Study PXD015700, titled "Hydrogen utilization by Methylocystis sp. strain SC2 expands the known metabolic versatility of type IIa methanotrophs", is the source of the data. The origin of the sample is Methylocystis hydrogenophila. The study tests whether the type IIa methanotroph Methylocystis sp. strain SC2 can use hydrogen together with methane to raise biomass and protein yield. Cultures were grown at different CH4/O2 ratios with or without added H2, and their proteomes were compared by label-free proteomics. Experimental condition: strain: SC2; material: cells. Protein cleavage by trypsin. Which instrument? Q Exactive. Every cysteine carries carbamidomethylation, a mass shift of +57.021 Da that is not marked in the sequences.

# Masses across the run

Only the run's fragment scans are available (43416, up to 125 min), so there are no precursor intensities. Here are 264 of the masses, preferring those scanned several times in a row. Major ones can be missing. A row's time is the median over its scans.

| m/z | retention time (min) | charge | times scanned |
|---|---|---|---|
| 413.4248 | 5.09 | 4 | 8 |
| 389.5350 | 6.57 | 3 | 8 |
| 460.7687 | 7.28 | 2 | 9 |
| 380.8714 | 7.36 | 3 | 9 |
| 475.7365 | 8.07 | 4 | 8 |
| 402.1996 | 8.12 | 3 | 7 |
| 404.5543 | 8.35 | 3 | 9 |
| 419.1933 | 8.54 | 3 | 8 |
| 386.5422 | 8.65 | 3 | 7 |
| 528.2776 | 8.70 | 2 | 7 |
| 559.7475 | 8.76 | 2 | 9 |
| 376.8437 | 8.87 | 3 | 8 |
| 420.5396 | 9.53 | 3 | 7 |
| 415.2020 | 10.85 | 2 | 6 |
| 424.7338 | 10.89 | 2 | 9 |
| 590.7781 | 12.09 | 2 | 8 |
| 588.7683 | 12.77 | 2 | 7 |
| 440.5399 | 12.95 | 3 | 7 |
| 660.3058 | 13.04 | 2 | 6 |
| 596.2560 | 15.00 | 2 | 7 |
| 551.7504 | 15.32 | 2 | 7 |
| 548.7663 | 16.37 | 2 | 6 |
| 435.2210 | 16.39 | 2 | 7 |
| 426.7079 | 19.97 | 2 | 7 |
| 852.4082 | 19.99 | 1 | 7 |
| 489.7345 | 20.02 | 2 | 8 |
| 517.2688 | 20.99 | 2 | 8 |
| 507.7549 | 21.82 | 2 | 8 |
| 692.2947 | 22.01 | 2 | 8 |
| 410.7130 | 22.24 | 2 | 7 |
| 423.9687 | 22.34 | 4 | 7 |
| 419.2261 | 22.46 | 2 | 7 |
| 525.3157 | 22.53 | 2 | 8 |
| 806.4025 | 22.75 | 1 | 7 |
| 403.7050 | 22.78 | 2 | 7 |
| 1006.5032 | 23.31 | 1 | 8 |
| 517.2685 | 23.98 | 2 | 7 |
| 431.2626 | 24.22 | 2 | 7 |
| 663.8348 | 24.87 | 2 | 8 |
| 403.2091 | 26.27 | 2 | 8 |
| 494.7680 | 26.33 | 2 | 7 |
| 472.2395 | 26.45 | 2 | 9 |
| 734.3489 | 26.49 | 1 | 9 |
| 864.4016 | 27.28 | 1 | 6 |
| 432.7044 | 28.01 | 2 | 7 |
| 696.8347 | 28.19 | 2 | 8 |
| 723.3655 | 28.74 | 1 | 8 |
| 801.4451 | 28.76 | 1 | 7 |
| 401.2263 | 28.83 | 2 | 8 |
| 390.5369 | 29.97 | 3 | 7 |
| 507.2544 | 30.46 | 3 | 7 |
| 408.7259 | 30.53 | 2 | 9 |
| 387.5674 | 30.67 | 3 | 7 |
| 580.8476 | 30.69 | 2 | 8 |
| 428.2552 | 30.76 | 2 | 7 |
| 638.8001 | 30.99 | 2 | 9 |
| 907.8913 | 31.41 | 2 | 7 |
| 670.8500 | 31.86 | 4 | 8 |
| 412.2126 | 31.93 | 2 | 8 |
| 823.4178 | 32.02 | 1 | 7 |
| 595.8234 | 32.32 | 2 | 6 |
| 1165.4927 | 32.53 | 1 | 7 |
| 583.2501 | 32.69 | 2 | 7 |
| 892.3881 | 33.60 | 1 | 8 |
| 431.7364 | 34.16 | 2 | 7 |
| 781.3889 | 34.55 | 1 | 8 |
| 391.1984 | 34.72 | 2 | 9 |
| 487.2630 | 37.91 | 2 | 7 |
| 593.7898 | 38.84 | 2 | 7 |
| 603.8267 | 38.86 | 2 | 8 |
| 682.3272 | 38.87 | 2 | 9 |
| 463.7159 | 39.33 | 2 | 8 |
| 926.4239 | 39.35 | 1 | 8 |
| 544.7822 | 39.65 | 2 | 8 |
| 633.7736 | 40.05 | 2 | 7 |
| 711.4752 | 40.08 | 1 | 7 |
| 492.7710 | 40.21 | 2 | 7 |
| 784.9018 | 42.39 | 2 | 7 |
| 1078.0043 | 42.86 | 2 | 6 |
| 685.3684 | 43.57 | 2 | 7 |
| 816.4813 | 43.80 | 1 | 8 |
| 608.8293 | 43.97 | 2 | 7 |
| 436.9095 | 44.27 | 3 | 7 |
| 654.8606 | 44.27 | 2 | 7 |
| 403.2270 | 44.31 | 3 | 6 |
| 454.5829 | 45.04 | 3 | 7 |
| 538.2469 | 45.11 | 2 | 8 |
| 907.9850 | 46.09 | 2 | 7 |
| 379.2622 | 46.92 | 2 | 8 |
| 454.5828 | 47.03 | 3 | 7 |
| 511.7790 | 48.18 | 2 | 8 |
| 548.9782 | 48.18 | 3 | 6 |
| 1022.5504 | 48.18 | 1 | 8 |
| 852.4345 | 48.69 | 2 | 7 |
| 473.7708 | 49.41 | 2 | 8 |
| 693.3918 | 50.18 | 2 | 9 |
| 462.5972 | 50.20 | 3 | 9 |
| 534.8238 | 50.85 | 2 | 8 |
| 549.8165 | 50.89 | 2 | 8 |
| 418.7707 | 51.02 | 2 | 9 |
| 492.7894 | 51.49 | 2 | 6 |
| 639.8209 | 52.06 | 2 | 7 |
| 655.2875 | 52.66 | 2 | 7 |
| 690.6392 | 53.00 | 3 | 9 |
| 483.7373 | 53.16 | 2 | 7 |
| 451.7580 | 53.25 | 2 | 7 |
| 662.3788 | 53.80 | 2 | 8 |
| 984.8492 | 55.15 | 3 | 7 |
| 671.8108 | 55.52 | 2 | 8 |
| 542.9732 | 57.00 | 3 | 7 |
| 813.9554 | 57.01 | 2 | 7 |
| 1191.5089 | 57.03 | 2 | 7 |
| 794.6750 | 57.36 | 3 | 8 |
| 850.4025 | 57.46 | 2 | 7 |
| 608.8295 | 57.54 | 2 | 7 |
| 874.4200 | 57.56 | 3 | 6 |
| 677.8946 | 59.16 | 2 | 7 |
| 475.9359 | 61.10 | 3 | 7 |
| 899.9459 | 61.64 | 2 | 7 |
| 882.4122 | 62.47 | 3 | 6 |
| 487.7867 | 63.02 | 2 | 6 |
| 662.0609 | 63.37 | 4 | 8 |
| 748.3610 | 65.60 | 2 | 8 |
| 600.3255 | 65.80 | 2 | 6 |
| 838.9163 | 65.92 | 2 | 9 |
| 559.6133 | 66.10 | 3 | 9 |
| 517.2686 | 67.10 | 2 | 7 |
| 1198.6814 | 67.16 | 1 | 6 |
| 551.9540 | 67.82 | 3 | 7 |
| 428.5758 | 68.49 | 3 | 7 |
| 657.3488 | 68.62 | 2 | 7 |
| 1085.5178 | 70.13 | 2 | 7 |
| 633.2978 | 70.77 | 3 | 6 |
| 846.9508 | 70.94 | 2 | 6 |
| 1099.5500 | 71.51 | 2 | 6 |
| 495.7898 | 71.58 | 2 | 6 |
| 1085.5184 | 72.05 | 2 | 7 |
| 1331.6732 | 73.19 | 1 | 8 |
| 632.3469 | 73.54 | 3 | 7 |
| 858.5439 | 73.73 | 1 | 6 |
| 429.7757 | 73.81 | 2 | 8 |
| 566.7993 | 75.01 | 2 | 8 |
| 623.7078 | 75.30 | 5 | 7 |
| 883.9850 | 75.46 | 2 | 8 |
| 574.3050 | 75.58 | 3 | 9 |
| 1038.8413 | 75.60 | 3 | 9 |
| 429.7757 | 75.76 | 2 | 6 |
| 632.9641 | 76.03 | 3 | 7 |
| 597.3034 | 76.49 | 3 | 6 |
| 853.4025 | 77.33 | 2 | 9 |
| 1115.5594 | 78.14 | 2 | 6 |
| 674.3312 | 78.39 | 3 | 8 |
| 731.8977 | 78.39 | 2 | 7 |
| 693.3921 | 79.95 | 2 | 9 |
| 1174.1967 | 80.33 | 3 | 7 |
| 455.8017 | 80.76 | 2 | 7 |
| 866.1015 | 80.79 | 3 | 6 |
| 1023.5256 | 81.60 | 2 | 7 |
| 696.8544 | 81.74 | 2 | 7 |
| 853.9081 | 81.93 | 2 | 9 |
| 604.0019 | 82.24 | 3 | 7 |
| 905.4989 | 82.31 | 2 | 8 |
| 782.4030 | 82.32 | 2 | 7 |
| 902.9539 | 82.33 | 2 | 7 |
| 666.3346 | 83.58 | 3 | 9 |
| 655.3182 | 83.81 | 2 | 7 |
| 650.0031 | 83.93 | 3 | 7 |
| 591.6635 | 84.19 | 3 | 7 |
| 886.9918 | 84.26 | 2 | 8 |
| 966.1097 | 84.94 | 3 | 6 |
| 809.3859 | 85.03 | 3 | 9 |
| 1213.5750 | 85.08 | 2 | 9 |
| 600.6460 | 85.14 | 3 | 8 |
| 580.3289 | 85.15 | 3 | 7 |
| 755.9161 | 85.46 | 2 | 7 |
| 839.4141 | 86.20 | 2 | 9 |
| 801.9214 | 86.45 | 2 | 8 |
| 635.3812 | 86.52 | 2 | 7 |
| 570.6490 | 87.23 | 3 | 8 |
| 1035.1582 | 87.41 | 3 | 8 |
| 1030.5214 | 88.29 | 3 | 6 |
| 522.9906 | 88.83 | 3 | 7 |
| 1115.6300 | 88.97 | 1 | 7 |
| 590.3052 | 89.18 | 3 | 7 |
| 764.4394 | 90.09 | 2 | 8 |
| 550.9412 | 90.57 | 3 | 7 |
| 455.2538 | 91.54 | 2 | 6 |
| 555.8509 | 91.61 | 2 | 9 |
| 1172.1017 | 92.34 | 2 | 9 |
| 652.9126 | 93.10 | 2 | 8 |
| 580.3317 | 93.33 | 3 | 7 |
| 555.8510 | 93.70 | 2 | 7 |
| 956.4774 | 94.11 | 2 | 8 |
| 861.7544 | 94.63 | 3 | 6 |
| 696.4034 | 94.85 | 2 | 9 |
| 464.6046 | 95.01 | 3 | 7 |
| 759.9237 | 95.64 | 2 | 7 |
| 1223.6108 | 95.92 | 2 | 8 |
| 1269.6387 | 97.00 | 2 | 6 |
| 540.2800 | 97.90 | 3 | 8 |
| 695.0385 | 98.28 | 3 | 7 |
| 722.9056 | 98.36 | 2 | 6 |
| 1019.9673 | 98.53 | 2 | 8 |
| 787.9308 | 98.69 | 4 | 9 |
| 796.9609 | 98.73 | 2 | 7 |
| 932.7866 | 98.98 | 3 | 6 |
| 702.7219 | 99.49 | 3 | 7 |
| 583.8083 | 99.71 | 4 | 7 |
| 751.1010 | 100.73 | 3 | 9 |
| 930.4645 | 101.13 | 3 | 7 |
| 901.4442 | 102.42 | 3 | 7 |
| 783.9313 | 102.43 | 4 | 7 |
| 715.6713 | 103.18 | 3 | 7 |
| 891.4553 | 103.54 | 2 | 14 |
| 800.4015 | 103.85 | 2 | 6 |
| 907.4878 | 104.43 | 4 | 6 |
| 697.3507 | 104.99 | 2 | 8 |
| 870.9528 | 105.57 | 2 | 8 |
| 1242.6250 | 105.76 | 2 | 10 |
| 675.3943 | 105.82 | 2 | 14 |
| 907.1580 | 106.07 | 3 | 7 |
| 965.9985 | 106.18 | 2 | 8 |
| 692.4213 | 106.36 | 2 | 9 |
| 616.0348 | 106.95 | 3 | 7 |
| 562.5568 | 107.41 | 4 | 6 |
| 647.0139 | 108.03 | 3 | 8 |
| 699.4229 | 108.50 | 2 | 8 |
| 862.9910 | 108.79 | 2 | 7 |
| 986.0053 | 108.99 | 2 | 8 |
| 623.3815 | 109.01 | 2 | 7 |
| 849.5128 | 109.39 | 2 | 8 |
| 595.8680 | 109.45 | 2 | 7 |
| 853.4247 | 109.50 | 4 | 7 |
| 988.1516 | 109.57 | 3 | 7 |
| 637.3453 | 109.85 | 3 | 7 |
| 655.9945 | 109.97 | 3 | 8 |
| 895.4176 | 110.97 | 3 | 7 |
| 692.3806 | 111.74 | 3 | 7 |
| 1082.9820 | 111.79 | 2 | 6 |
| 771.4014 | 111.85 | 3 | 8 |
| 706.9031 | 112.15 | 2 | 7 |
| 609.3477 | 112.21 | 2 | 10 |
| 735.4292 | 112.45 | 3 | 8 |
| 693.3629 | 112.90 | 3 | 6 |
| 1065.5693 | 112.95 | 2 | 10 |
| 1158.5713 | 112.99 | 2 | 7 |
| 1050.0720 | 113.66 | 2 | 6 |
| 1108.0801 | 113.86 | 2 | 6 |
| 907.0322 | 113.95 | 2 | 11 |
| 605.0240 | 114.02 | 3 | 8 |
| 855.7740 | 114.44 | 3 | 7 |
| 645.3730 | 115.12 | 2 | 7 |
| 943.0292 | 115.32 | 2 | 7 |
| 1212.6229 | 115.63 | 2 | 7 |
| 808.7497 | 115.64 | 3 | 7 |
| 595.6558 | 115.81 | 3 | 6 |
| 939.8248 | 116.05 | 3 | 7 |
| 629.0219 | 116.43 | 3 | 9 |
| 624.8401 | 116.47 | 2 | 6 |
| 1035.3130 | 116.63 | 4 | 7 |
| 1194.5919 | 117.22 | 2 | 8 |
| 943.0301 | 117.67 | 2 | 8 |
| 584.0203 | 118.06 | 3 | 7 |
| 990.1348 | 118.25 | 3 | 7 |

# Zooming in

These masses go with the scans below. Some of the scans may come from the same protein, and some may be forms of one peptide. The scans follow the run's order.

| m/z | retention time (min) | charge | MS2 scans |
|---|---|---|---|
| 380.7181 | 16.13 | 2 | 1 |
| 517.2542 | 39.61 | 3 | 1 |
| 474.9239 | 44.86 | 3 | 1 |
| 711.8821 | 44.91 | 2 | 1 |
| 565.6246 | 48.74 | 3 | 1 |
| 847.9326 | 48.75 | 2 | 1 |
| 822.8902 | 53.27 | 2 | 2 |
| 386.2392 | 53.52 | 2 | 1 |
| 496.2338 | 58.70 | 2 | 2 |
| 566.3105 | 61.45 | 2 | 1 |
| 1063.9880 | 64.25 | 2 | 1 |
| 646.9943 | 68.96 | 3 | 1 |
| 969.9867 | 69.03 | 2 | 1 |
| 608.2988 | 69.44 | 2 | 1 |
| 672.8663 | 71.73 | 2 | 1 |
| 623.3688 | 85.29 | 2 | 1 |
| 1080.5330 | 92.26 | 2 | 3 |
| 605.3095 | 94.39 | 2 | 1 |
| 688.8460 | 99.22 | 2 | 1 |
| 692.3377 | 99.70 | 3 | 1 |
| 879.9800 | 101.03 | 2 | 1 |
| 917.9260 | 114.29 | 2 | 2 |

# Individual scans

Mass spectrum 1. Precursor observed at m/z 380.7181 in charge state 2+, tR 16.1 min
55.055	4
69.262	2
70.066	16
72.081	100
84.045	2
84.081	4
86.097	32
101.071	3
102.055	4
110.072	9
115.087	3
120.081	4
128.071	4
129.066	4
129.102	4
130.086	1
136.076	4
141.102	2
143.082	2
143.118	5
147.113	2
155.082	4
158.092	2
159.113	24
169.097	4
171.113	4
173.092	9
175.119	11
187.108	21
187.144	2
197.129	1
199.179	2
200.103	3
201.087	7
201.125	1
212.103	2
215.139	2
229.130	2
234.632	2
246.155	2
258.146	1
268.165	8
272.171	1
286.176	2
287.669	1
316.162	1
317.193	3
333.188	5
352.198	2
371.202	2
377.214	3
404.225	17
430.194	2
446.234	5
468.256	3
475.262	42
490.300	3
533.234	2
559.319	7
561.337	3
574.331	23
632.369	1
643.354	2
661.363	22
Proposed sequence: VSVAASAR
Confidence: 99%
Alternative assignments: none
Protein: GHMP kinase (EHO51_01955, A0A3G8M114, Methylocystis rosea)
Peak assignments:
m/z 72.081: immonium V
m/z 475.262: y5
m/z 159.113: a2
m/z 574.331: y6
m/z 661.363: y7
m/z 187.108: b2
m/z 404.225: y4
m/z 175.119: y1
m/z 268.165: b3-18
m/z 143.118: int(VA-28)
m/z 333.188: y3
m/z 169.097: b2-18
m/z 171.113: int(VA)
m/z 115.087: int(AA-28)
m/z 158.092: y1-17
m/z 246.155: y2
m/z 643.354: y7-18
m/z 143.082: int(AA)
m/z 286.176: b3
m/z 229.130: y2-17
m/z 316.162: y3-17
m/z 287.669: y6^2+
m/z 258.146: int(SVA)

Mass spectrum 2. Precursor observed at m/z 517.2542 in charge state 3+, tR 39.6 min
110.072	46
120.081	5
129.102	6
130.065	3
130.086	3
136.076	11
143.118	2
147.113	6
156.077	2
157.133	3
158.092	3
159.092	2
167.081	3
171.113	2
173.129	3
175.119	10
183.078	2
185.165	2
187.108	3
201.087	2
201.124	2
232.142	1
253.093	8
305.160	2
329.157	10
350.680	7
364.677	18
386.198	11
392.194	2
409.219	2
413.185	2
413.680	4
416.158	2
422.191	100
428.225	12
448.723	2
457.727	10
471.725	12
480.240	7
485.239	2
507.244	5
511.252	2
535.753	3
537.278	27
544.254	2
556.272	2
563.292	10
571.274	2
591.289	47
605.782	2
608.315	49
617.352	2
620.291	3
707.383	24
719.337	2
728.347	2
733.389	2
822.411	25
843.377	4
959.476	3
Proposed sequence: RGDVYHDVAGASFR
Confidence: 99%
Alternative assignments: none
Protein: Glutamate--cysteine ligase (F7D13_14720, A0ABX6EMQ3, Methylocystis rosea)
Peak assignments:
m/z 422.191: b7^2+
m/z 608.315: y6
m/z 591.289: b5
m/z 110.072: immonium H
m/z 537.278: y5
m/z 822.411: y8
m/z 707.383: y7
m/z 364.677: b6^2+
m/z 471.725: b8^2+
m/z 428.225: b4
m/z 136.076: immonium Y
m/z 563.292: a5
m/z 329.157: b3
m/z 175.119: y1
m/z 253.093: int(HD)
m/z 480.240: y9^2+
m/z 120.081: immonium F
m/z 507.244: b9^2+
m/z 413.680: b7-17^2+
m/z 843.377: b7
m/z 959.476: y9
m/z 158.092: y1-17
m/z 535.753: b10^2+
m/z 156.077: b3-18^2+
m/z 511.252: p-18^3+
m/z 605.782: b12-18^2+
m/z 305.160: y2-17
m/z 392.194: y3-17
m/z 409.219: y3
m/z 571.274: b11^2+
m/z 143.118: int(VA-28)
m/z 728.347: b6
m/z 416.158: int(YHD)
m/z 171.113: int(VA)
m/z 413.185: b7-18^2+

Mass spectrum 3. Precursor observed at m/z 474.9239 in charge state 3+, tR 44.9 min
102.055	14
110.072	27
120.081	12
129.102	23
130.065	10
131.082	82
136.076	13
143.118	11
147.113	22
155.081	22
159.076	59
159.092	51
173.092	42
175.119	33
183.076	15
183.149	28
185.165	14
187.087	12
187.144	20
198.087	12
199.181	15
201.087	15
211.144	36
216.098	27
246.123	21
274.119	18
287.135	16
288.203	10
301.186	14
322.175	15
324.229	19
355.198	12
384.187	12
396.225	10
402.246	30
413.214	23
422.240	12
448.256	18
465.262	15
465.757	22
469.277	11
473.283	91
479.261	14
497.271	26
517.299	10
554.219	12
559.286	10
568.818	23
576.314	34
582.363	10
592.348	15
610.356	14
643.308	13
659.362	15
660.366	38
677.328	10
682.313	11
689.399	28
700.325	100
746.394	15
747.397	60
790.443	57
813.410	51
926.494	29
Proposed sequence: TGGAPLLIGTEHEK
Confidence: 99%
Alternative assignments: none
Protein: Glutamate--cysteine ligase (F7D13_14720, A0ABX6EMQ3, Methylocystis rosea)
Peak assignments:
m/z 700.325: y6
m/z 131.082: a2
m/z 159.076: b2
m/z 813.410: y7
m/z 926.494: y8
m/z 110.072: immonium H
m/z 216.098: b3
m/z 497.271: b6
m/z 129.102: y1-18
m/z 413.214: y3
m/z 568.818: y10^2+
m/z 147.113: y1
m/z 324.229: int(PLL)
m/z 287.135: b4
m/z 592.348: b7-18
m/z 610.356: b7
m/z 102.055: immonium E
m/z 479.261: b6-18
m/z 643.308: y5
m/z 384.187: b5
m/z 198.087: b3-18
m/z 682.313: y6-18
m/z 469.277: a6
m/z 582.363: a7
Likely interfering peptide: EASWANIR [z=2] - y1 175.119, b2 201.087, y2 288.203, y3 402.246, y4 473.283, y5 659.362, y6 746.394

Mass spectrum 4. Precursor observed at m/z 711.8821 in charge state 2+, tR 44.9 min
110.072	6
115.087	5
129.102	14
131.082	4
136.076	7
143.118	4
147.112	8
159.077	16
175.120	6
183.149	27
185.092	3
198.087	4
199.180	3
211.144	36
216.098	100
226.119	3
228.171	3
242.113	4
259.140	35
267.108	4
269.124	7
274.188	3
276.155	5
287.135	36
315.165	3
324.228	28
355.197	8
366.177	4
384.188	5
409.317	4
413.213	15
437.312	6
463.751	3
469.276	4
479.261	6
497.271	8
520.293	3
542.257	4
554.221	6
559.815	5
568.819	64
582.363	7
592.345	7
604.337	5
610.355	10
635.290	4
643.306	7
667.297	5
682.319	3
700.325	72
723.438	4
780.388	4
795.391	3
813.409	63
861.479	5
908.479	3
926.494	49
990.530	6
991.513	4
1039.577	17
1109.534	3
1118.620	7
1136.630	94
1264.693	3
The same neutral mass as scan 3, in a different charge state and at about the same time. Recurring here: scan 3's b7, y1, y3, y5, y6, y7, y8 and y10^2+.
Proposed sequence: TGGAPLLIGTEHEK
Confidence: 99%
Alternative assignments: none
Protein: Glutamate--cysteine ligase (F7D13_14720, A0ABX6EMQ3, Methylocystis rosea)
Peak assignments:
m/z 216.098: b3
m/z 1136.630: y10
m/z 700.325: y6
m/z 568.819: y10^2+
m/z 813.409: y7
m/z 926.494: y8
m/z 287.135: b4
m/z 211.144: int(PL)
m/z 259.140: a4
m/z 324.228: int(PLL)
m/z 183.149: int(PL-28)
m/z 1039.577: y9
m/z 159.077: b2
m/z 413.213: y3
m/z 129.102: y1-18
m/z 610.355: b7
m/z 497.271: b6
m/z 147.112: y1
m/z 1118.620: y10-18
m/z 582.363: a7
m/z 269.124: b4-18
m/z 643.306: y5
m/z 592.345: b7-18
m/z 110.072: immonium H
m/z 437.312: int(PLLI)
m/z 479.261: b6-18
m/z 559.815: y10-18^2+
m/z 384.188: b5
m/z 276.155: y2
m/z 604.337: y11^2+
m/z 267.108: int(EH)
m/z 542.257: y4
m/z 131.082: a2
m/z 469.276: a6
m/z 198.087: b3-18
m/z 723.438: b8
m/z 366.177: b5-18
m/z 682.319: y6-18
m/z 795.391: y7-18
m/z 908.479: y8-18
m/z 226.119: int(GAP)
m/z 520.293: y9^2+
m/z 463.751: y8^2+
m/z 1264.693: y12

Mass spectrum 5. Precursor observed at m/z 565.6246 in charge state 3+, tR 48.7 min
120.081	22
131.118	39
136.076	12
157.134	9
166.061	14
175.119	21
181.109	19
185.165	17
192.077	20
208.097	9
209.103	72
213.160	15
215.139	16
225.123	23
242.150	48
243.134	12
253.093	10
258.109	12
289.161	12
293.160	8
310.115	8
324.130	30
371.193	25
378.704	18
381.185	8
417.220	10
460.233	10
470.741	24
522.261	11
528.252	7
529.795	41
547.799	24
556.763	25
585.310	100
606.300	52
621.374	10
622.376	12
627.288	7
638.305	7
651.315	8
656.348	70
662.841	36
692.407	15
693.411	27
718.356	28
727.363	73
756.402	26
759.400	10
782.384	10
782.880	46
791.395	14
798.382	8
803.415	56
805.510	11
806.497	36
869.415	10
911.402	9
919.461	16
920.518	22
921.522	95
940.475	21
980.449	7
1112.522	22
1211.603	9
Proposed sequence: IQEIVGDHFAPAQGGR
Confidence: 99%
Alternative assignments: none
Protein: GHMP kinase (EHO51_01955, A0A3G8M114, Methylocystis rosea)
Peak assignments:
m/z 585.310: y6
m/z 727.363: y14^2+
m/z 656.348: y7
m/z 803.415: y8
m/z 606.300: y12^2+
m/z 242.150: b2
m/z 782.880: y15-17^2+
m/z 662.841: y13^2+
m/z 718.356: y14-18^2+
m/z 556.763: y11^2+
m/z 371.193: b3
m/z 470.741: y9^2+
m/z 225.123: b2-17
m/z 120.081: immonium F
m/z 1112.522: y11
m/z 175.119: y1
m/z 940.475: y9
m/z 185.165: int(IV-28)
m/z 215.139: int(EI-28)
m/z 213.160: int(IV)
m/z 791.395: y15^2+
m/z 258.109: int(QE)
m/z 289.161: y3
m/z 243.134: int(EI)
m/z 253.093: int(DH)
m/z 782.384: y15-18^2+
m/z 417.220: y4
m/z 1211.603: y12
m/z 310.115: int(GDH)
m/z 293.160: y6^2+
m/z 528.252: y10^2+

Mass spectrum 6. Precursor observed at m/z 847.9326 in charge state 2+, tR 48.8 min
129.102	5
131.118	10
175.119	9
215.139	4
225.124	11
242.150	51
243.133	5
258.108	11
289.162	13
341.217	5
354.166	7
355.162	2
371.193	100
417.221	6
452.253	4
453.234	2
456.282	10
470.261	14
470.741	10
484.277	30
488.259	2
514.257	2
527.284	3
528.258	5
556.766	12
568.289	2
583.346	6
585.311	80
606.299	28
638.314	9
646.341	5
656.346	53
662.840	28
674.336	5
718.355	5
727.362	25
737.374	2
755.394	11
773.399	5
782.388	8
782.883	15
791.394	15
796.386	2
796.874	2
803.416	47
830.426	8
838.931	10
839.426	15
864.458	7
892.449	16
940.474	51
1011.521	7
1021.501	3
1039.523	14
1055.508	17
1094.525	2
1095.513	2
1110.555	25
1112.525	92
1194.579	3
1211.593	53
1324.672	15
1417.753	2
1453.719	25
Same neutral mass as scan 5, at another charge and at about the same time. Shared peaks include scan 5's y10^2+, y11, y11^2+, y12, y12^2+, y13^2+, y14^2+ and y15^2+.
Proposed sequence: IQEIVGDHFAPAQGGR
Confidence: 99%
Alternative assignments: none
Protein: GHMP kinase (EHO51_01955, A0A3G8M114, Methylocystis rosea)
Peak assignments:
m/z 371.193: b3
m/z 1112.525: y11
m/z 585.311: y6
m/z 1211.593: y12
m/z 656.346: y7
m/z 242.150: b2
m/z 940.474: y9
m/z 803.416: y8
m/z 484.277: b4
m/z 606.299: y12^2+
m/z 662.840: y13^2+
m/z 1453.719: y14
m/z 1110.555: b10
m/z 727.362: y14^2+
m/z 1055.508: y10
m/z 892.449: b8
m/z 839.426: p-17^2+
m/z 782.883: y15-17^2+
m/z 791.394: y15^2+
m/z 1324.672: y13
m/z 1039.523: b9
m/z 470.261: int(QEIV)
m/z 289.162: y3
m/z 556.766: y11^2+
m/z 258.108: int(QE)
m/z 225.124: b2-17
m/z 755.394: b7
m/z 456.282: a4
m/z 838.931: p-18^2+
m/z 470.741: y9^2+
m/z 175.119: y1
m/z 782.388: y15-18^2+
m/z 864.458: a8
m/z 1011.521: a9
m/z 354.166: b3-17
m/z 583.346: b5
m/z 417.221: y4
m/z 718.355: y14-18^2+
m/z 528.258: y10^2+
m/z 243.133: int(EI)
m/z 215.139: int(EI-28)
m/z 1021.501: b9-18
m/z 488.259: y5
m/z 568.289: y6-17

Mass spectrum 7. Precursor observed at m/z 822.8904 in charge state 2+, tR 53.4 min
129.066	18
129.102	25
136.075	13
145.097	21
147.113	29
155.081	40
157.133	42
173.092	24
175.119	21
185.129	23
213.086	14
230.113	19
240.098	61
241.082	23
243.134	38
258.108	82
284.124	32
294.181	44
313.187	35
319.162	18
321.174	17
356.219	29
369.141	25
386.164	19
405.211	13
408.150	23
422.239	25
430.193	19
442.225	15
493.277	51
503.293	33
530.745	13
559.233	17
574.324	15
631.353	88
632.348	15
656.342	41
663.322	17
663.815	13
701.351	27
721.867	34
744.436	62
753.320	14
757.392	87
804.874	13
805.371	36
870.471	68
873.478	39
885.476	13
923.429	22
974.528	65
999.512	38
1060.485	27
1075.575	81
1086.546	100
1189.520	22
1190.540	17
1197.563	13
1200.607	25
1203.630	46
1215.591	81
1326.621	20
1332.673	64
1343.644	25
Proposed sequence: ATEQESEITYAQFK
Confidence: 99%
Alternative assignments: none
Protein: Blue-light-activated histidine kinase (F7D13_10095, A0ABX6EJP3, Methylocystis rosea)
Peak assignments:
m/z 1086.546: y9
m/z 757.392: y6
m/z 1215.591: y10
m/z 870.471: y7
m/z 493.277: y4
m/z 294.181: y2
m/z 656.342: y5
m/z 155.081: b2-18
m/z 999.512: y8
m/z 284.124: b3-18
m/z 147.113: y1
m/z 1343.644: y11
m/z 129.102: y1-18
m/z 422.239: y3
m/z 173.092: b2
m/z 145.097: a2
m/z 1326.621: y11-17
m/z 430.193: b4
m/z 663.322: y11-18^2+
m/z 559.233: b5
m/z 136.075: immonium Y
m/z 663.815: y11-17^2+
m/z 405.211: y3-17
Likely interfering peptide: AIQEQTTELGASIQR [z=2] - y1 175.119, b2 185.129, b3 313.187, y4 503.293, y6 631.353, y7 744.436, y8 873.478, y9 974.528, y10 1075.575, y11 1203.630, y12 1332.673

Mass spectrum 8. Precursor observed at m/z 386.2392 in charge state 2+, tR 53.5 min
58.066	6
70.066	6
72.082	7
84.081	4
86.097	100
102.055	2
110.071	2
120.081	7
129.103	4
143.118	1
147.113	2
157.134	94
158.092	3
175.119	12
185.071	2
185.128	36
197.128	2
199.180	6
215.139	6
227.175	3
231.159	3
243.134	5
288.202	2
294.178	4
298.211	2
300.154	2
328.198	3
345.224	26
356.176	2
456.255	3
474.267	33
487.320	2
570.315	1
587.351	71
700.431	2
Proposed sequence: ALLEGLR
Confidence: 99%
Alternative assignments: none
Protein: Glutamate--cysteine ligase (F7D13_14720, A0ABX6EMQ3, Methylocystis rosea)
Peak assignments:
m/z 86.097: immonium L/I
m/z 157.134: a2
m/z 587.351: y5
m/z 185.128: b2
m/z 474.267: y4
m/z 345.224: y3
m/z 175.119: y1
m/z 215.139: int(LE-28)
m/z 199.180: int(LL-28)
m/z 243.134: int(LE)
m/z 294.178: y5^2+
m/z 328.198: y3-17
m/z 456.255: y4-18
m/z 158.092: y1-17
m/z 227.175: int(LL)
m/z 298.211: b3
m/z 288.202: y2
m/z 300.154: int(LEG)
m/z 700.431: y6
m/z 102.055: immonium E

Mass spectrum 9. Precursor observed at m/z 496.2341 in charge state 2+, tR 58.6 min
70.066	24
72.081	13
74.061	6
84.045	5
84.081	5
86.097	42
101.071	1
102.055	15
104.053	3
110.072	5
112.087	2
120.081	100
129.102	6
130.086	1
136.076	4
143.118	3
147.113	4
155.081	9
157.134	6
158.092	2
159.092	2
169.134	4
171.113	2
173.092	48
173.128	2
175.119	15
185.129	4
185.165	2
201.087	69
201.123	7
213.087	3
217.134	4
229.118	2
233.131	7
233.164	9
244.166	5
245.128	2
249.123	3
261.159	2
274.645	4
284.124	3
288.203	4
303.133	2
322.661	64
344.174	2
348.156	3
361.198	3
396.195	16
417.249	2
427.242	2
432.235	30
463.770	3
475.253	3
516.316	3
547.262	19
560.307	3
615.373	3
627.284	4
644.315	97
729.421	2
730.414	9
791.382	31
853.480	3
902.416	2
Proposed sequence: AEFPDAWR
Confidence: 99%
Alternative assignments: none
Protein: GHMP kinase (EHO51_01955, A0A3G8M114, Methylocystis rosea)
Peak assignments:
m/z 120.081: immonium F
m/z 644.315: y5
m/z 201.087: b2
m/z 322.661: y5^2+
m/z 173.092: a2
m/z 791.382: y6
m/z 432.235: y3
m/z 70.066: immonium P
m/z 547.262: y4
m/z 396.195: y6^2+
m/z 175.119: y1
m/z 102.055: immonium E
m/z 84.045: immonium E-18
m/z 217.134: int(FP-28)
m/z 627.284: y5-17
m/z 361.198: y2
m/z 213.087: int(PD)
m/z 284.124: int(PDA)
m/z 348.156: b3
m/z 159.092: immonium W
m/z 344.174: y2-17
m/z 245.128: int(FP)
m/z 158.092: y1-17
m/z 112.087: immonium R-17
m/z 902.416: y7-18

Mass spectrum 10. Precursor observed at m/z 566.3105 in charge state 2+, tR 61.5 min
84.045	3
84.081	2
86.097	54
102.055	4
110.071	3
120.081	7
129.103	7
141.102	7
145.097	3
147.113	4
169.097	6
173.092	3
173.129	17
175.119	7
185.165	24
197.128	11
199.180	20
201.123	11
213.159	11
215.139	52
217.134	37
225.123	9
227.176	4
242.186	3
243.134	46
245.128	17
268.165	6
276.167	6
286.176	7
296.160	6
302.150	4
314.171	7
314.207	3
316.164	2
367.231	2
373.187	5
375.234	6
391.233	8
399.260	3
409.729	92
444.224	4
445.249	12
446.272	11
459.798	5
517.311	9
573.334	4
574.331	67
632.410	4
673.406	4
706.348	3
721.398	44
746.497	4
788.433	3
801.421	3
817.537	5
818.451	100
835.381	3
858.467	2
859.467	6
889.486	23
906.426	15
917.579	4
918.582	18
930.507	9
Proposed sequence: ELAPFGAAVTR
Confidence: 99%
Alternative assignments: none
Protein: GHMP kinase (EHO51_01955, A0A3G8M114, Methylocystis rosea)
Peak assignments:
m/z 818.451: y8
m/z 409.729: y8^2+
m/z 574.331: y6
m/z 86.097: immonium L/I
m/z 215.139: a2
m/z 243.134: b2
m/z 721.398: y7
m/z 217.134: int(PF-28)
m/z 889.486: y9
m/z 245.128: int(PF)
m/z 173.129: int(VT-28)
m/z 445.249: y9^2+
m/z 446.272: y4
m/z 201.123: int(VT)
m/z 225.123: b2-18
m/z 517.311: y5
m/z 175.119: y1
m/z 141.102: int(AP-28)
m/z 314.171: b3
m/z 120.081: immonium F
m/z 286.176: a3
m/z 169.097: int(AP)
m/z 375.234: y3
m/z 276.167: y2
m/z 296.160: b3-18
m/z 373.187: int(APFG)
m/z 102.055: a1
m/z 444.224: int(PFGAA)
m/z 302.150: int(PFG)
m/z 84.045: immonium E-18
m/z 801.421: y8-17
m/z 316.164: int(APF)
Likely interfering peptide: IVTAIIKPFK [z=2] - y1 147.113, b2 213.159, b3 314.207, y3 391.233, y5 632.410, y8 917.579

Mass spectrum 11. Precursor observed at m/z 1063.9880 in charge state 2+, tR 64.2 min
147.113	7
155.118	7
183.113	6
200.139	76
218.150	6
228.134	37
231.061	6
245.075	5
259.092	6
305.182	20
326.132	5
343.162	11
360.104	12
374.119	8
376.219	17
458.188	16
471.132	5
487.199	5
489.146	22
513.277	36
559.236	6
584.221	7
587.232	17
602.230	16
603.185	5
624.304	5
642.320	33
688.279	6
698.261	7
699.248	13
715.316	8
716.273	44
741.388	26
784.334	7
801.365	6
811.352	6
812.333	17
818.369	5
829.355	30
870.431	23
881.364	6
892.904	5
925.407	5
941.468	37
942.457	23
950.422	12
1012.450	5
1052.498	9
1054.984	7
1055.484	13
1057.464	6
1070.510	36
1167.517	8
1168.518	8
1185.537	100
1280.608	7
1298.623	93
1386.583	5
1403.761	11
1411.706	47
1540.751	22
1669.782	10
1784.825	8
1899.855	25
Proposed sequence: no reliable match

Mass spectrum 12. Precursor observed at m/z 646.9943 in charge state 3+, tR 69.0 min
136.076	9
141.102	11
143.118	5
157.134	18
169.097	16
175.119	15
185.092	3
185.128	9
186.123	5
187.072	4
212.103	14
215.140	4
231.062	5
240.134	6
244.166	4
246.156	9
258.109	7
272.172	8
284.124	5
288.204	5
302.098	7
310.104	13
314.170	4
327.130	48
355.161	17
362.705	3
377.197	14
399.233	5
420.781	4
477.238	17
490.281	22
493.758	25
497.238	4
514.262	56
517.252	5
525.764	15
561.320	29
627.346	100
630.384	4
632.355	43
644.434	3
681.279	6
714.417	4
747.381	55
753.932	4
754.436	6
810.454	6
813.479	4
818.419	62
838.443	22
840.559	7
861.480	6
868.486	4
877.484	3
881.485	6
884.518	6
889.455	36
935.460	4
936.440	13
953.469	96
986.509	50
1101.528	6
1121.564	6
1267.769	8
Proposed sequence: RLEDLPNDPAADAALMAR
Confidence: 99%
Alternative assignments: none
Protein: GHMP kinase (EHO51_01955, A0A3G8M114, Methylocystis rosea)
Peak assignments:
m/z 627.346: b5
m/z 953.469: b8
m/z 818.419: y8
m/z 514.262: b4
m/z 747.381: y7
m/z 986.509: y10
m/z 327.130: int(PND)
m/z 632.355: y6
m/z 889.455: y9
m/z 561.320: y5
m/z 493.758: y10^2+
m/z 490.281: y4
m/z 838.443: b7
m/z 157.134: int(AL-28)
m/z 477.238: b8^2+
m/z 355.161: int(DPAA)
m/z 169.097: int(PA)
m/z 175.119: y1
m/z 525.764: b9^2+
m/z 377.197: y3
m/z 212.103: int(PN)
m/z 936.440: b8-17
m/z 141.102: int(PA-28)
m/z 185.128: int(AL)
m/z 246.156: y2
m/z 258.109: int(AAD)
m/z 240.134: int(PAA)
m/z 1101.528: y11
m/z 1121.564: b10
m/z 284.124: int(DPA)
m/z 517.252: b9-17^2+
m/z 399.233: b3
m/z 187.072: int(AD)
m/z 497.238: b4-17
m/z 935.460: b8-18
m/z 362.705: b6^2+

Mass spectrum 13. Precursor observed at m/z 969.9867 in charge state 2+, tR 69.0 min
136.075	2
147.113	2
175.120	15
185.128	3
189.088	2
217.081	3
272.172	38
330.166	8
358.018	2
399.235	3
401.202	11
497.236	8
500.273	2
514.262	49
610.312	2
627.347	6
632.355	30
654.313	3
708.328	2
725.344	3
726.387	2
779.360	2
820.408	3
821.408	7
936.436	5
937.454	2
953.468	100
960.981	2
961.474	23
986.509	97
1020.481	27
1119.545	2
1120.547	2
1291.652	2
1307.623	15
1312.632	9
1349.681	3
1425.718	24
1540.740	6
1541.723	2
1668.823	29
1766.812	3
The same neutral mass as scan 12, in a different charge state and at about the same time. The peaks in common include that scan's b3, b4, b5, b8, y1, y6 and y10.
Proposed sequence: RLEDLPNDPAADAALMAR
Confidence: 90%
Alternative assignments: none
Protein: GHMP kinase (EHO51_01955, A0A3G8M114, Methylocystis rosea)
Peak assignments:
m/z 953.468: b8
m/z 986.509: y10
m/z 514.262: b4
m/z 632.355: y6
m/z 1425.718: y14
m/z 961.474: p-17^2+
m/z 1307.623: b12
m/z 175.120: y1
m/z 1312.632: y13
m/z 497.236: b4-17
m/z 821.408: b7-17
m/z 627.347: b5
m/z 1540.740: y15
m/z 936.436: b8-17
m/z 399.235: b3
m/z 185.128: int(AL)
m/z 654.313: b12^2+
m/z 960.981: p-18^2+

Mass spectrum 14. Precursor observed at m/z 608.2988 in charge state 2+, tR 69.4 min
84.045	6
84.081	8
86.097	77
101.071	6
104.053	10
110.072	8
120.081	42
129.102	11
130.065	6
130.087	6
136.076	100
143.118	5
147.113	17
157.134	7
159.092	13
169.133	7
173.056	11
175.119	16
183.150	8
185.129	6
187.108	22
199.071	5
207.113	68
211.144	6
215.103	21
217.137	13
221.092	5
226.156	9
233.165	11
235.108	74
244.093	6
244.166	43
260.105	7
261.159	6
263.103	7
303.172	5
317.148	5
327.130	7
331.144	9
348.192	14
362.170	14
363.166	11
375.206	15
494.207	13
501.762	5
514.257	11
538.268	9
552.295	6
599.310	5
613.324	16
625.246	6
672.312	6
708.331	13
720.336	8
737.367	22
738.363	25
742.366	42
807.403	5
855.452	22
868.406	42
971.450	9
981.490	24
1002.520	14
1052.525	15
Proposed sequence: YAIMQAYMPK
Confidence: 99%
Alternative assignments: none
Protein: Glutamate--cysteine ligase (F7D13_14720, A0ABX6EMQ3, Methylocystis rosea)
Peak assignments:
m/z 136.076: immonium Y
m/z 86.097: immonium L/I
m/z 235.108: b2
m/z 207.113: a2
m/z 244.166: y2
m/z 868.406: y7
m/z 981.490: y8
m/z 737.367: y6
m/z 147.113: y1
m/z 375.206: y3
m/z 1052.525: y9
m/z 348.192: b3
m/z 494.207: int(MQAY)
m/z 129.102: y1-18
m/z 363.166: int(QAY)
m/z 104.053: immonium M
m/z 538.268: y4
m/z 331.144: int(MQA)
m/z 226.156: y2-18
m/z 720.336: y6-17
m/z 84.081: immonium K-17
m/z 157.134: int(AI-28)
m/z 260.105: int(MQ)
m/z 101.071: immonium Q
m/z 130.087: y1-17
m/z 185.129: int(AI)
m/z 84.045: immonium Q-17

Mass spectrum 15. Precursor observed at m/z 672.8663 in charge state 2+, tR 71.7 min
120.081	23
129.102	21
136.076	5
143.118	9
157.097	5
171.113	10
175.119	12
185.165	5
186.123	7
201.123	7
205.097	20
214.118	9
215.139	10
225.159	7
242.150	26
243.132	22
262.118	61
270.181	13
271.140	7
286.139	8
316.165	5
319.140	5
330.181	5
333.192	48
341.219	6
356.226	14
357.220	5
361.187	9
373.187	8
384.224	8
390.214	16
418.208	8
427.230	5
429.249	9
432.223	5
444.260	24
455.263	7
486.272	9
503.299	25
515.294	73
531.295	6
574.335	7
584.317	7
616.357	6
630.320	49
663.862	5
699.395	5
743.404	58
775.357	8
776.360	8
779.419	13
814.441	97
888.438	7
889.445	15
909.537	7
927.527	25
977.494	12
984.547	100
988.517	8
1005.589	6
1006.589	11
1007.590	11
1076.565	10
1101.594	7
Proposed sequence: FGGVGLALDAPATR
Confidence: 99%
Alternative assignments: none
Protein: GHMP kinase (EHO51_01955, A0A3G8M114, Methylocystis rosea)
Peak assignments:
m/z 984.547: y10
m/z 814.441: y8
m/z 515.294: y5
m/z 262.118: b3
m/z 743.404: y7
m/z 630.320: y6
m/z 333.192: a4
m/z 242.150: int(GLA)
m/z 503.299: a6
m/z 927.527: y9
m/z 444.260: y4
m/z 120.081: immonium F
m/z 129.102: int(GV-28)
m/z 205.097: b2
m/z 390.214: a5
m/z 270.181: int(VGL)
m/z 175.119: y1
m/z 171.113: int(GL)
m/z 143.118: int(GL-28)
m/z 214.118: int(GGV)
m/z 361.187: b4
m/z 418.208: b5
m/z 584.317: b7-18
m/z 271.140: int(GGVG)
m/z 455.263: y9-18^2+
m/z 341.219: int(VGLA)
m/z 531.295: b6
m/z 157.097: int(GV)
m/z 663.862: p-18^2+
m/z 427.230: y4-17

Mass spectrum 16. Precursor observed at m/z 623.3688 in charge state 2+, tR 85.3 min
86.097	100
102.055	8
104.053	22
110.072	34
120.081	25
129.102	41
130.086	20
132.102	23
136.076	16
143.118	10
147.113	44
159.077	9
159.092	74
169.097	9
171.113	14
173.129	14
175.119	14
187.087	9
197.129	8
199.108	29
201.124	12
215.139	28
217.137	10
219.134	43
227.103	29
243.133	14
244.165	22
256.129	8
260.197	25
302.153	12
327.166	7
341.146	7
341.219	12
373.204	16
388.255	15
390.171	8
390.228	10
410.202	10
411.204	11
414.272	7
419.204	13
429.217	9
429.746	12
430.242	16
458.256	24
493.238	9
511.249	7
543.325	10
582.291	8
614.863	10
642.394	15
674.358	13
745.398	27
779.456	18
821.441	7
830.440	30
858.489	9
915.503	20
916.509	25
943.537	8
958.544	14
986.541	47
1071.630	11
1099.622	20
Proposed sequence: RFDALAALGALK
Confidence: 99%
Alternative assignments: none
Protein: Tetratricopeptide repeat protein (F7D13_00365, A0ABX6EDN7, Methylocystis rosea)
Peak assignments:
m/z 86.097: immonium L/I
m/z 986.541: b10
m/z 147.113: y1
m/z 129.102: y1-18
m/z 745.398: b7
m/z 120.081: immonium F
m/z 260.197: y2
m/z 458.256: b9^2+
m/z 915.503: b9
m/z 130.086: y1-17
m/z 1099.622: b11
m/z 373.204: b7^2+
m/z 388.255: y4
m/z 958.544: a10
m/z 674.358: b6
m/z 419.204: b3
m/z 429.746: b8^2+
m/z 1071.630: y11-18
m/z 858.489: b8
m/z 414.272: y9^2+

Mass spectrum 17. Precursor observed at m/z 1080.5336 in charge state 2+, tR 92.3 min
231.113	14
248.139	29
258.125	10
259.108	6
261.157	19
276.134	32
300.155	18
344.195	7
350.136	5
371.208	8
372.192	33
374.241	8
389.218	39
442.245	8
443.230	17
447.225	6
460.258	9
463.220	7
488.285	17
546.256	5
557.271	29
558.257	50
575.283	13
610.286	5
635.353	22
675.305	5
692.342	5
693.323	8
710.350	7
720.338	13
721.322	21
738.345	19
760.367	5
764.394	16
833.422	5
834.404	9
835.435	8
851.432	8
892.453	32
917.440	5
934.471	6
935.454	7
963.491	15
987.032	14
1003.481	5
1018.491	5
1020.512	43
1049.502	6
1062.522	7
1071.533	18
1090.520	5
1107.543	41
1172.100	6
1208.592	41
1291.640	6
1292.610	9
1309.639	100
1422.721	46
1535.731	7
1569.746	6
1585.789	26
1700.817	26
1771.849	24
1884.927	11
Proposed sequence: no reliable match

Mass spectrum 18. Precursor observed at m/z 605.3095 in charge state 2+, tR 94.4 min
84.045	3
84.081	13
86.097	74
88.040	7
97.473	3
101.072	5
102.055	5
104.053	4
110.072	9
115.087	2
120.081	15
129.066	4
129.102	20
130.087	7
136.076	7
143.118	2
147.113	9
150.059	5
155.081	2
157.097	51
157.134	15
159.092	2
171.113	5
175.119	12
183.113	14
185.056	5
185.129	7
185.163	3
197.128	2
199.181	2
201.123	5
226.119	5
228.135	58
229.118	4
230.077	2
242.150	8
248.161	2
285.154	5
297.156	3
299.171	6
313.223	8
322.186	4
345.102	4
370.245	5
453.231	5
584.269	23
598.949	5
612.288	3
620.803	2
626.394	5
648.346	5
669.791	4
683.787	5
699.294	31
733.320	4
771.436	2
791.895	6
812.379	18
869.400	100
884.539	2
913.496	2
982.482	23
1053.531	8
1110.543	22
Proposed sequence: VGALGLDMMFR
Confidence: 99%
Alternative assignments: none
Protein: Glutamate--cysteine ligase (F7D13_14720, A0ABX6EMQ3, Methylocystis rosea)
Peak assignments:
m/z 869.400: y7
m/z 86.097: immonium L/I
m/z 228.135: b3
m/z 157.097: b2
m/z 699.294: y5
m/z 982.482: y8
m/z 584.269: y4
m/z 1110.543: y10
m/z 129.102: a2
m/z 812.379: y6
m/z 157.134: int(AL-28)
m/z 120.081: immonium F
m/z 175.119: y1
m/z 242.150: int(GAL)
m/z 1053.531: y9
m/z 185.129: int(AL)
m/z 88.040: immonium D
m/z 299.171: int(GALG)
m/z 201.123: int(LD-28)
m/z 453.231: y3
m/z 171.113: int(LG)
m/z 101.072: int(GA-28)
m/z 129.066: int(GA)
m/z 229.118: int(LD)
m/z 104.053: immonium M
m/z 322.186: y2
m/z 143.118: int(LG-28)

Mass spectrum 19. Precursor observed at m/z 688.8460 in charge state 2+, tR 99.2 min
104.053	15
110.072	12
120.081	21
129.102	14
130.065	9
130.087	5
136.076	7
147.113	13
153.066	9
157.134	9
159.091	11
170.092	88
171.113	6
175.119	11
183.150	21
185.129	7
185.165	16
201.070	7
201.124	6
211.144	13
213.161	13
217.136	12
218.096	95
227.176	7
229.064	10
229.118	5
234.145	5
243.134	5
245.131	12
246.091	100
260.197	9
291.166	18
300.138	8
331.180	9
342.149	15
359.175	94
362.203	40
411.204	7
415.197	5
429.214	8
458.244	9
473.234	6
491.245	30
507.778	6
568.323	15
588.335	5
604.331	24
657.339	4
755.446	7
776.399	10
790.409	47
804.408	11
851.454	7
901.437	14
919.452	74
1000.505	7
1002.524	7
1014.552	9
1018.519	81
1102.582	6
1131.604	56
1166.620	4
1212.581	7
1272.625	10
Proposed sequence: NMLVEWLEAGSK
Confidence: 99%
Alternative assignments: none
Protein: Glutamate--cysteine ligase (F7D13_14720, A0ABX6EMQ3, Methylocystis rosea)
Peak assignments:
m/z 246.091: b2
m/z 218.096: a2
m/z 359.175: b3
m/z 1018.519: y9
m/z 919.452: y8
m/z 1131.604: y10
m/z 790.409: y7
m/z 362.203: y4
m/z 491.245: y5
m/z 604.331: y6
m/z 291.166: y3
m/z 185.165: int(LV-28)
m/z 104.053: immonium M
m/z 342.149: b3-17
m/z 129.102: y1-18
m/z 901.437: y8-18
m/z 147.113: y1
m/z 213.161: int(LV)
m/z 217.136: int(ML-28)
m/z 245.131: int(ML)
m/z 159.091: immonium W
m/z 229.064: b2-17
m/z 458.244: b4
m/z 331.180: a3
m/z 429.214: int(EWL)
m/z 1212.581: b11-18
m/z 1000.505: y9-18
m/z 411.204: int(EWL-18)
m/z 473.234: y5-18
m/z 201.124: int(VE-28)
m/z 130.087: y1-17
m/z 234.145: y2
m/z 229.118: int(VE)
m/z 415.197: int(VEW)
m/z 243.134: int(LE)

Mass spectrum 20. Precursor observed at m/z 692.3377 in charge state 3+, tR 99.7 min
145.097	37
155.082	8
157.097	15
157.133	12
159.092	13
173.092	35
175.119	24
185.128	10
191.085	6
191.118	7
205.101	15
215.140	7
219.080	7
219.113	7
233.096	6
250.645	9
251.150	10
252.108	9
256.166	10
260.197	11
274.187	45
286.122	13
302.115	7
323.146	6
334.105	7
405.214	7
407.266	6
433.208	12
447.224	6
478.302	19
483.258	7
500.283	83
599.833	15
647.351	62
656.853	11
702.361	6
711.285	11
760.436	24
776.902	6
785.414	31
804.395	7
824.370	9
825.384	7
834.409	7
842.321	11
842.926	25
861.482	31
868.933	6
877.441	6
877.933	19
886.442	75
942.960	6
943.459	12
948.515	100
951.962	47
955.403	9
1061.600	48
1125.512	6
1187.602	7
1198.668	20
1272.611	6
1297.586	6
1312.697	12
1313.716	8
Proposed sequence: ATMSDWANHLSTIFPEVR
Confidence: 99%
Alternative assignments: none
Protein: Glutamate--cysteine ligase (F7D13_14720, A0ABX6EMQ3, Methylocystis rosea)
Peak assignments:
m/z 948.515: y8
m/z 500.283: y4
m/z 886.442: y15^2+
m/z 647.351: y5
m/z 1061.600: y9
m/z 951.962: y16^2+
m/z 274.187: y2
m/z 145.097: a2
m/z 173.092: b2
m/z 785.414: y13^2+
m/z 861.482: y7
m/z 842.926: y14^2+
m/z 760.436: y6
m/z 175.119: y1
m/z 1198.668: y10
m/z 877.933: y15-17^2+
m/z 599.833: y10^2+
m/z 205.101: int(TM-28)
m/z 159.092: immonium W
m/z 286.122: b3-18
m/z 1312.697: y11
m/z 943.459: y16-18^2+ isotope
m/z 656.853: y11^2+
m/z 251.150: int(HL)
m/z 250.645: y4^2+
m/z 252.108: int(NH)
m/z 155.082: b2-18
m/z 219.080: int(MS)
m/z 334.105: int(MSD)
m/z 834.409: y14-17^2+
m/z 302.115: int(DW)
m/z 215.140: int(TI)
m/z 483.258: y4-17
m/z 942.960: y16-18^2+
m/z 191.085: int(MS-28)
m/z 233.096: int(TM)
m/z 323.146: int(ANH)
m/z 776.902: y13-17^2+
m/z 877.441: y15-18^2+

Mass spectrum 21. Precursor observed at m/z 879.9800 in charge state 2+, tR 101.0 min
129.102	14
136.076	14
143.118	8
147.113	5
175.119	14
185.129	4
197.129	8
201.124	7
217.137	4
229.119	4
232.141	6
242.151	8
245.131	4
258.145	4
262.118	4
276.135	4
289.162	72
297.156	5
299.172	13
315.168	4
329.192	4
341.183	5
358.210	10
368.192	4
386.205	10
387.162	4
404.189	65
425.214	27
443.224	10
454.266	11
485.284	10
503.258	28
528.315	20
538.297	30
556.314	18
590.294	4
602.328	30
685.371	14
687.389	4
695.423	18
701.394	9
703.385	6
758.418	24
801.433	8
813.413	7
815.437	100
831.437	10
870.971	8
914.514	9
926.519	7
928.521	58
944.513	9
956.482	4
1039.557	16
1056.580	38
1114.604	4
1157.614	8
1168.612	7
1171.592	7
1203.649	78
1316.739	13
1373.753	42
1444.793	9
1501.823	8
Proposed sequence: SGLGAGLFQLGGVVVDGGR
Confidence: 99%
Alternative assignments: none
Protein: GHMP kinase (EHO51_01955, A0A3G8M114, Methylocystis rosea)
Peak assignments:
m/z 815.437: y9
m/z 1203.649: y12
m/z 289.162: y3
m/z 404.189: y4
m/z 928.521: y10
m/z 1373.753: y14
m/z 1056.580: y11
m/z 538.297: b7-18
m/z 602.328: y6
m/z 503.258: y5
m/z 425.214: b6-18
m/z 758.418: y8
m/z 528.315: a7
m/z 556.314: b7
m/z 1039.557: y11-17
m/z 685.371: b8-18
m/z 175.119: y1
m/z 299.172: int(QLG)
m/z 1316.739: y13
m/z 386.205: b5
m/z 831.437: b9
m/z 358.210: a5
m/z 443.224: b6
m/z 701.394: y7
m/z 1444.793: y15
m/z 944.513: b10
m/z 1501.823: y16
m/z 870.971: p-18^2+
m/z 242.151: int(QL)
m/z 926.519: b10-18
m/z 232.141: y2
m/z 703.385: b8
m/z 297.156: b4-18
m/z 687.389: y14^2+
m/z 387.162: y4-17
m/z 276.135: int(FQ)
m/z 315.168: b4
m/z 368.192: b5-18
m/z 258.145: b3

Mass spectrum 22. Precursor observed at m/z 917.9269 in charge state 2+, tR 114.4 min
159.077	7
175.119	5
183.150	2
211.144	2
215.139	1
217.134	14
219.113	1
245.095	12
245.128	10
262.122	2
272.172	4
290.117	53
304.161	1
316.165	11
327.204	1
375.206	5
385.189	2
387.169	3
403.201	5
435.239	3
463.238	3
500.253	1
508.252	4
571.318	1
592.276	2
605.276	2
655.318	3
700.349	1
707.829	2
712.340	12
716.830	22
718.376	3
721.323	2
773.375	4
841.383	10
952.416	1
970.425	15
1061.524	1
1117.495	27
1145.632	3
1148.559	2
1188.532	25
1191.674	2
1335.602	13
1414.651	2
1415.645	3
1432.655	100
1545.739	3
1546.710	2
Proposed sequence: no peptide assigned

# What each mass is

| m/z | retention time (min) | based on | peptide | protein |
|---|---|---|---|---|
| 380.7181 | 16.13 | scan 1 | VSVAASAR | GHMP kinase (A0A3G8M114) |
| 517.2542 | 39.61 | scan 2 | RGDVYHDVAGASFR | Glutamate--cysteine ligase (A0ABX6EMQ3) |
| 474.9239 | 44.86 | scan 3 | TGGAPLLIGTEHEK | Glutamate--cysteine ligase (A0ABX6EMQ3) |
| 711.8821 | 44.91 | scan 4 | TGGAPLLIGTEHEK | Glutamate--cysteine ligase (A0ABX6EMQ3) |
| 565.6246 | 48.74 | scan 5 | IQEIVGDHFAPAQGGR | GHMP kinase (A0A3G8M114) |
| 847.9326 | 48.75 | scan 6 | IQEIVGDHFAPAQGGR | GHMP kinase (A0A3G8M114) |
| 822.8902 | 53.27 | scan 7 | ATEQESEITYAQFK | Blue-light-activated histidine kinase (A0ABX6EJP3) |
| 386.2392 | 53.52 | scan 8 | ALLEGLR | Glutamate--cysteine ligase (A0ABX6EMQ3) |
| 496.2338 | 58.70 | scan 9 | AEFPDAWR | GHMP kinase (A0A3G8M114) |
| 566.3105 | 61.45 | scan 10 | ELAPFGAAVTR | GHMP kinase (A0A3G8M114) |
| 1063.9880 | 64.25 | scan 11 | unknown | - |
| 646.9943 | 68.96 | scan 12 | RLEDLPNDPAADAALMAR | GHMP kinase (A0A3G8M114) |
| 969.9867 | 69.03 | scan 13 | RLEDLPNDPAADAALMAR | GHMP kinase (A0A3G8M114) |
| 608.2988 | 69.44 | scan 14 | YAIMQAYMPK | Glutamate--cysteine ligase (A0ABX6EMQ3) |
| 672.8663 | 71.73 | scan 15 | FGGVGLALDAPATR | GHMP kinase (A0A3G8M114) |
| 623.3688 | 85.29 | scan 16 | RFDALAALGALK | Tetratricopeptide repeat protein (A0ABX6EDN7) |
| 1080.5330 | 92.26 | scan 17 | unknown | - |
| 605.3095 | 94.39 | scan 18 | VGALGLDMMFR | Glutamate--cysteine ligase (A0ABX6EMQ3) |
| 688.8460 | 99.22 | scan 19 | NMLVEWLEAGSK | Glutamate--cysteine ligase (A0ABX6EMQ3) |
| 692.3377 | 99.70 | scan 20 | ATMSDWANHLSTIFPEVR | Glutamate--cysteine ligase (A0ABX6EMQ3) |
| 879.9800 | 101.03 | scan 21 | SGLGAGLFQLGGVVVDGGR | GHMP kinase (A0A3G8M114) |
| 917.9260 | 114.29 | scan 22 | unknown | - |

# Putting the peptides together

- Scans 1, 5, 6, 9, 10, 12, 13, 15 and 21: 7 peptides of GHMP kinase (EHO51_01955, A0A3G8M114, Methylocystis rosea). These scans cover residues 5-12, 28-41, 107-124, 128-146, 159-166 and 217-243 of its 322 residues.
- Scans 2, 3, 4, 8, 14, 18, 19 and 20: 7 peptides of Glutamate--cysteine ligase (F7D13_14720, A0ABX6EMQ3, Methylocystis rosea). These scans cover residues 15-40, 64-70, 161-181, 274-287 and 302-319 of its 462 residues.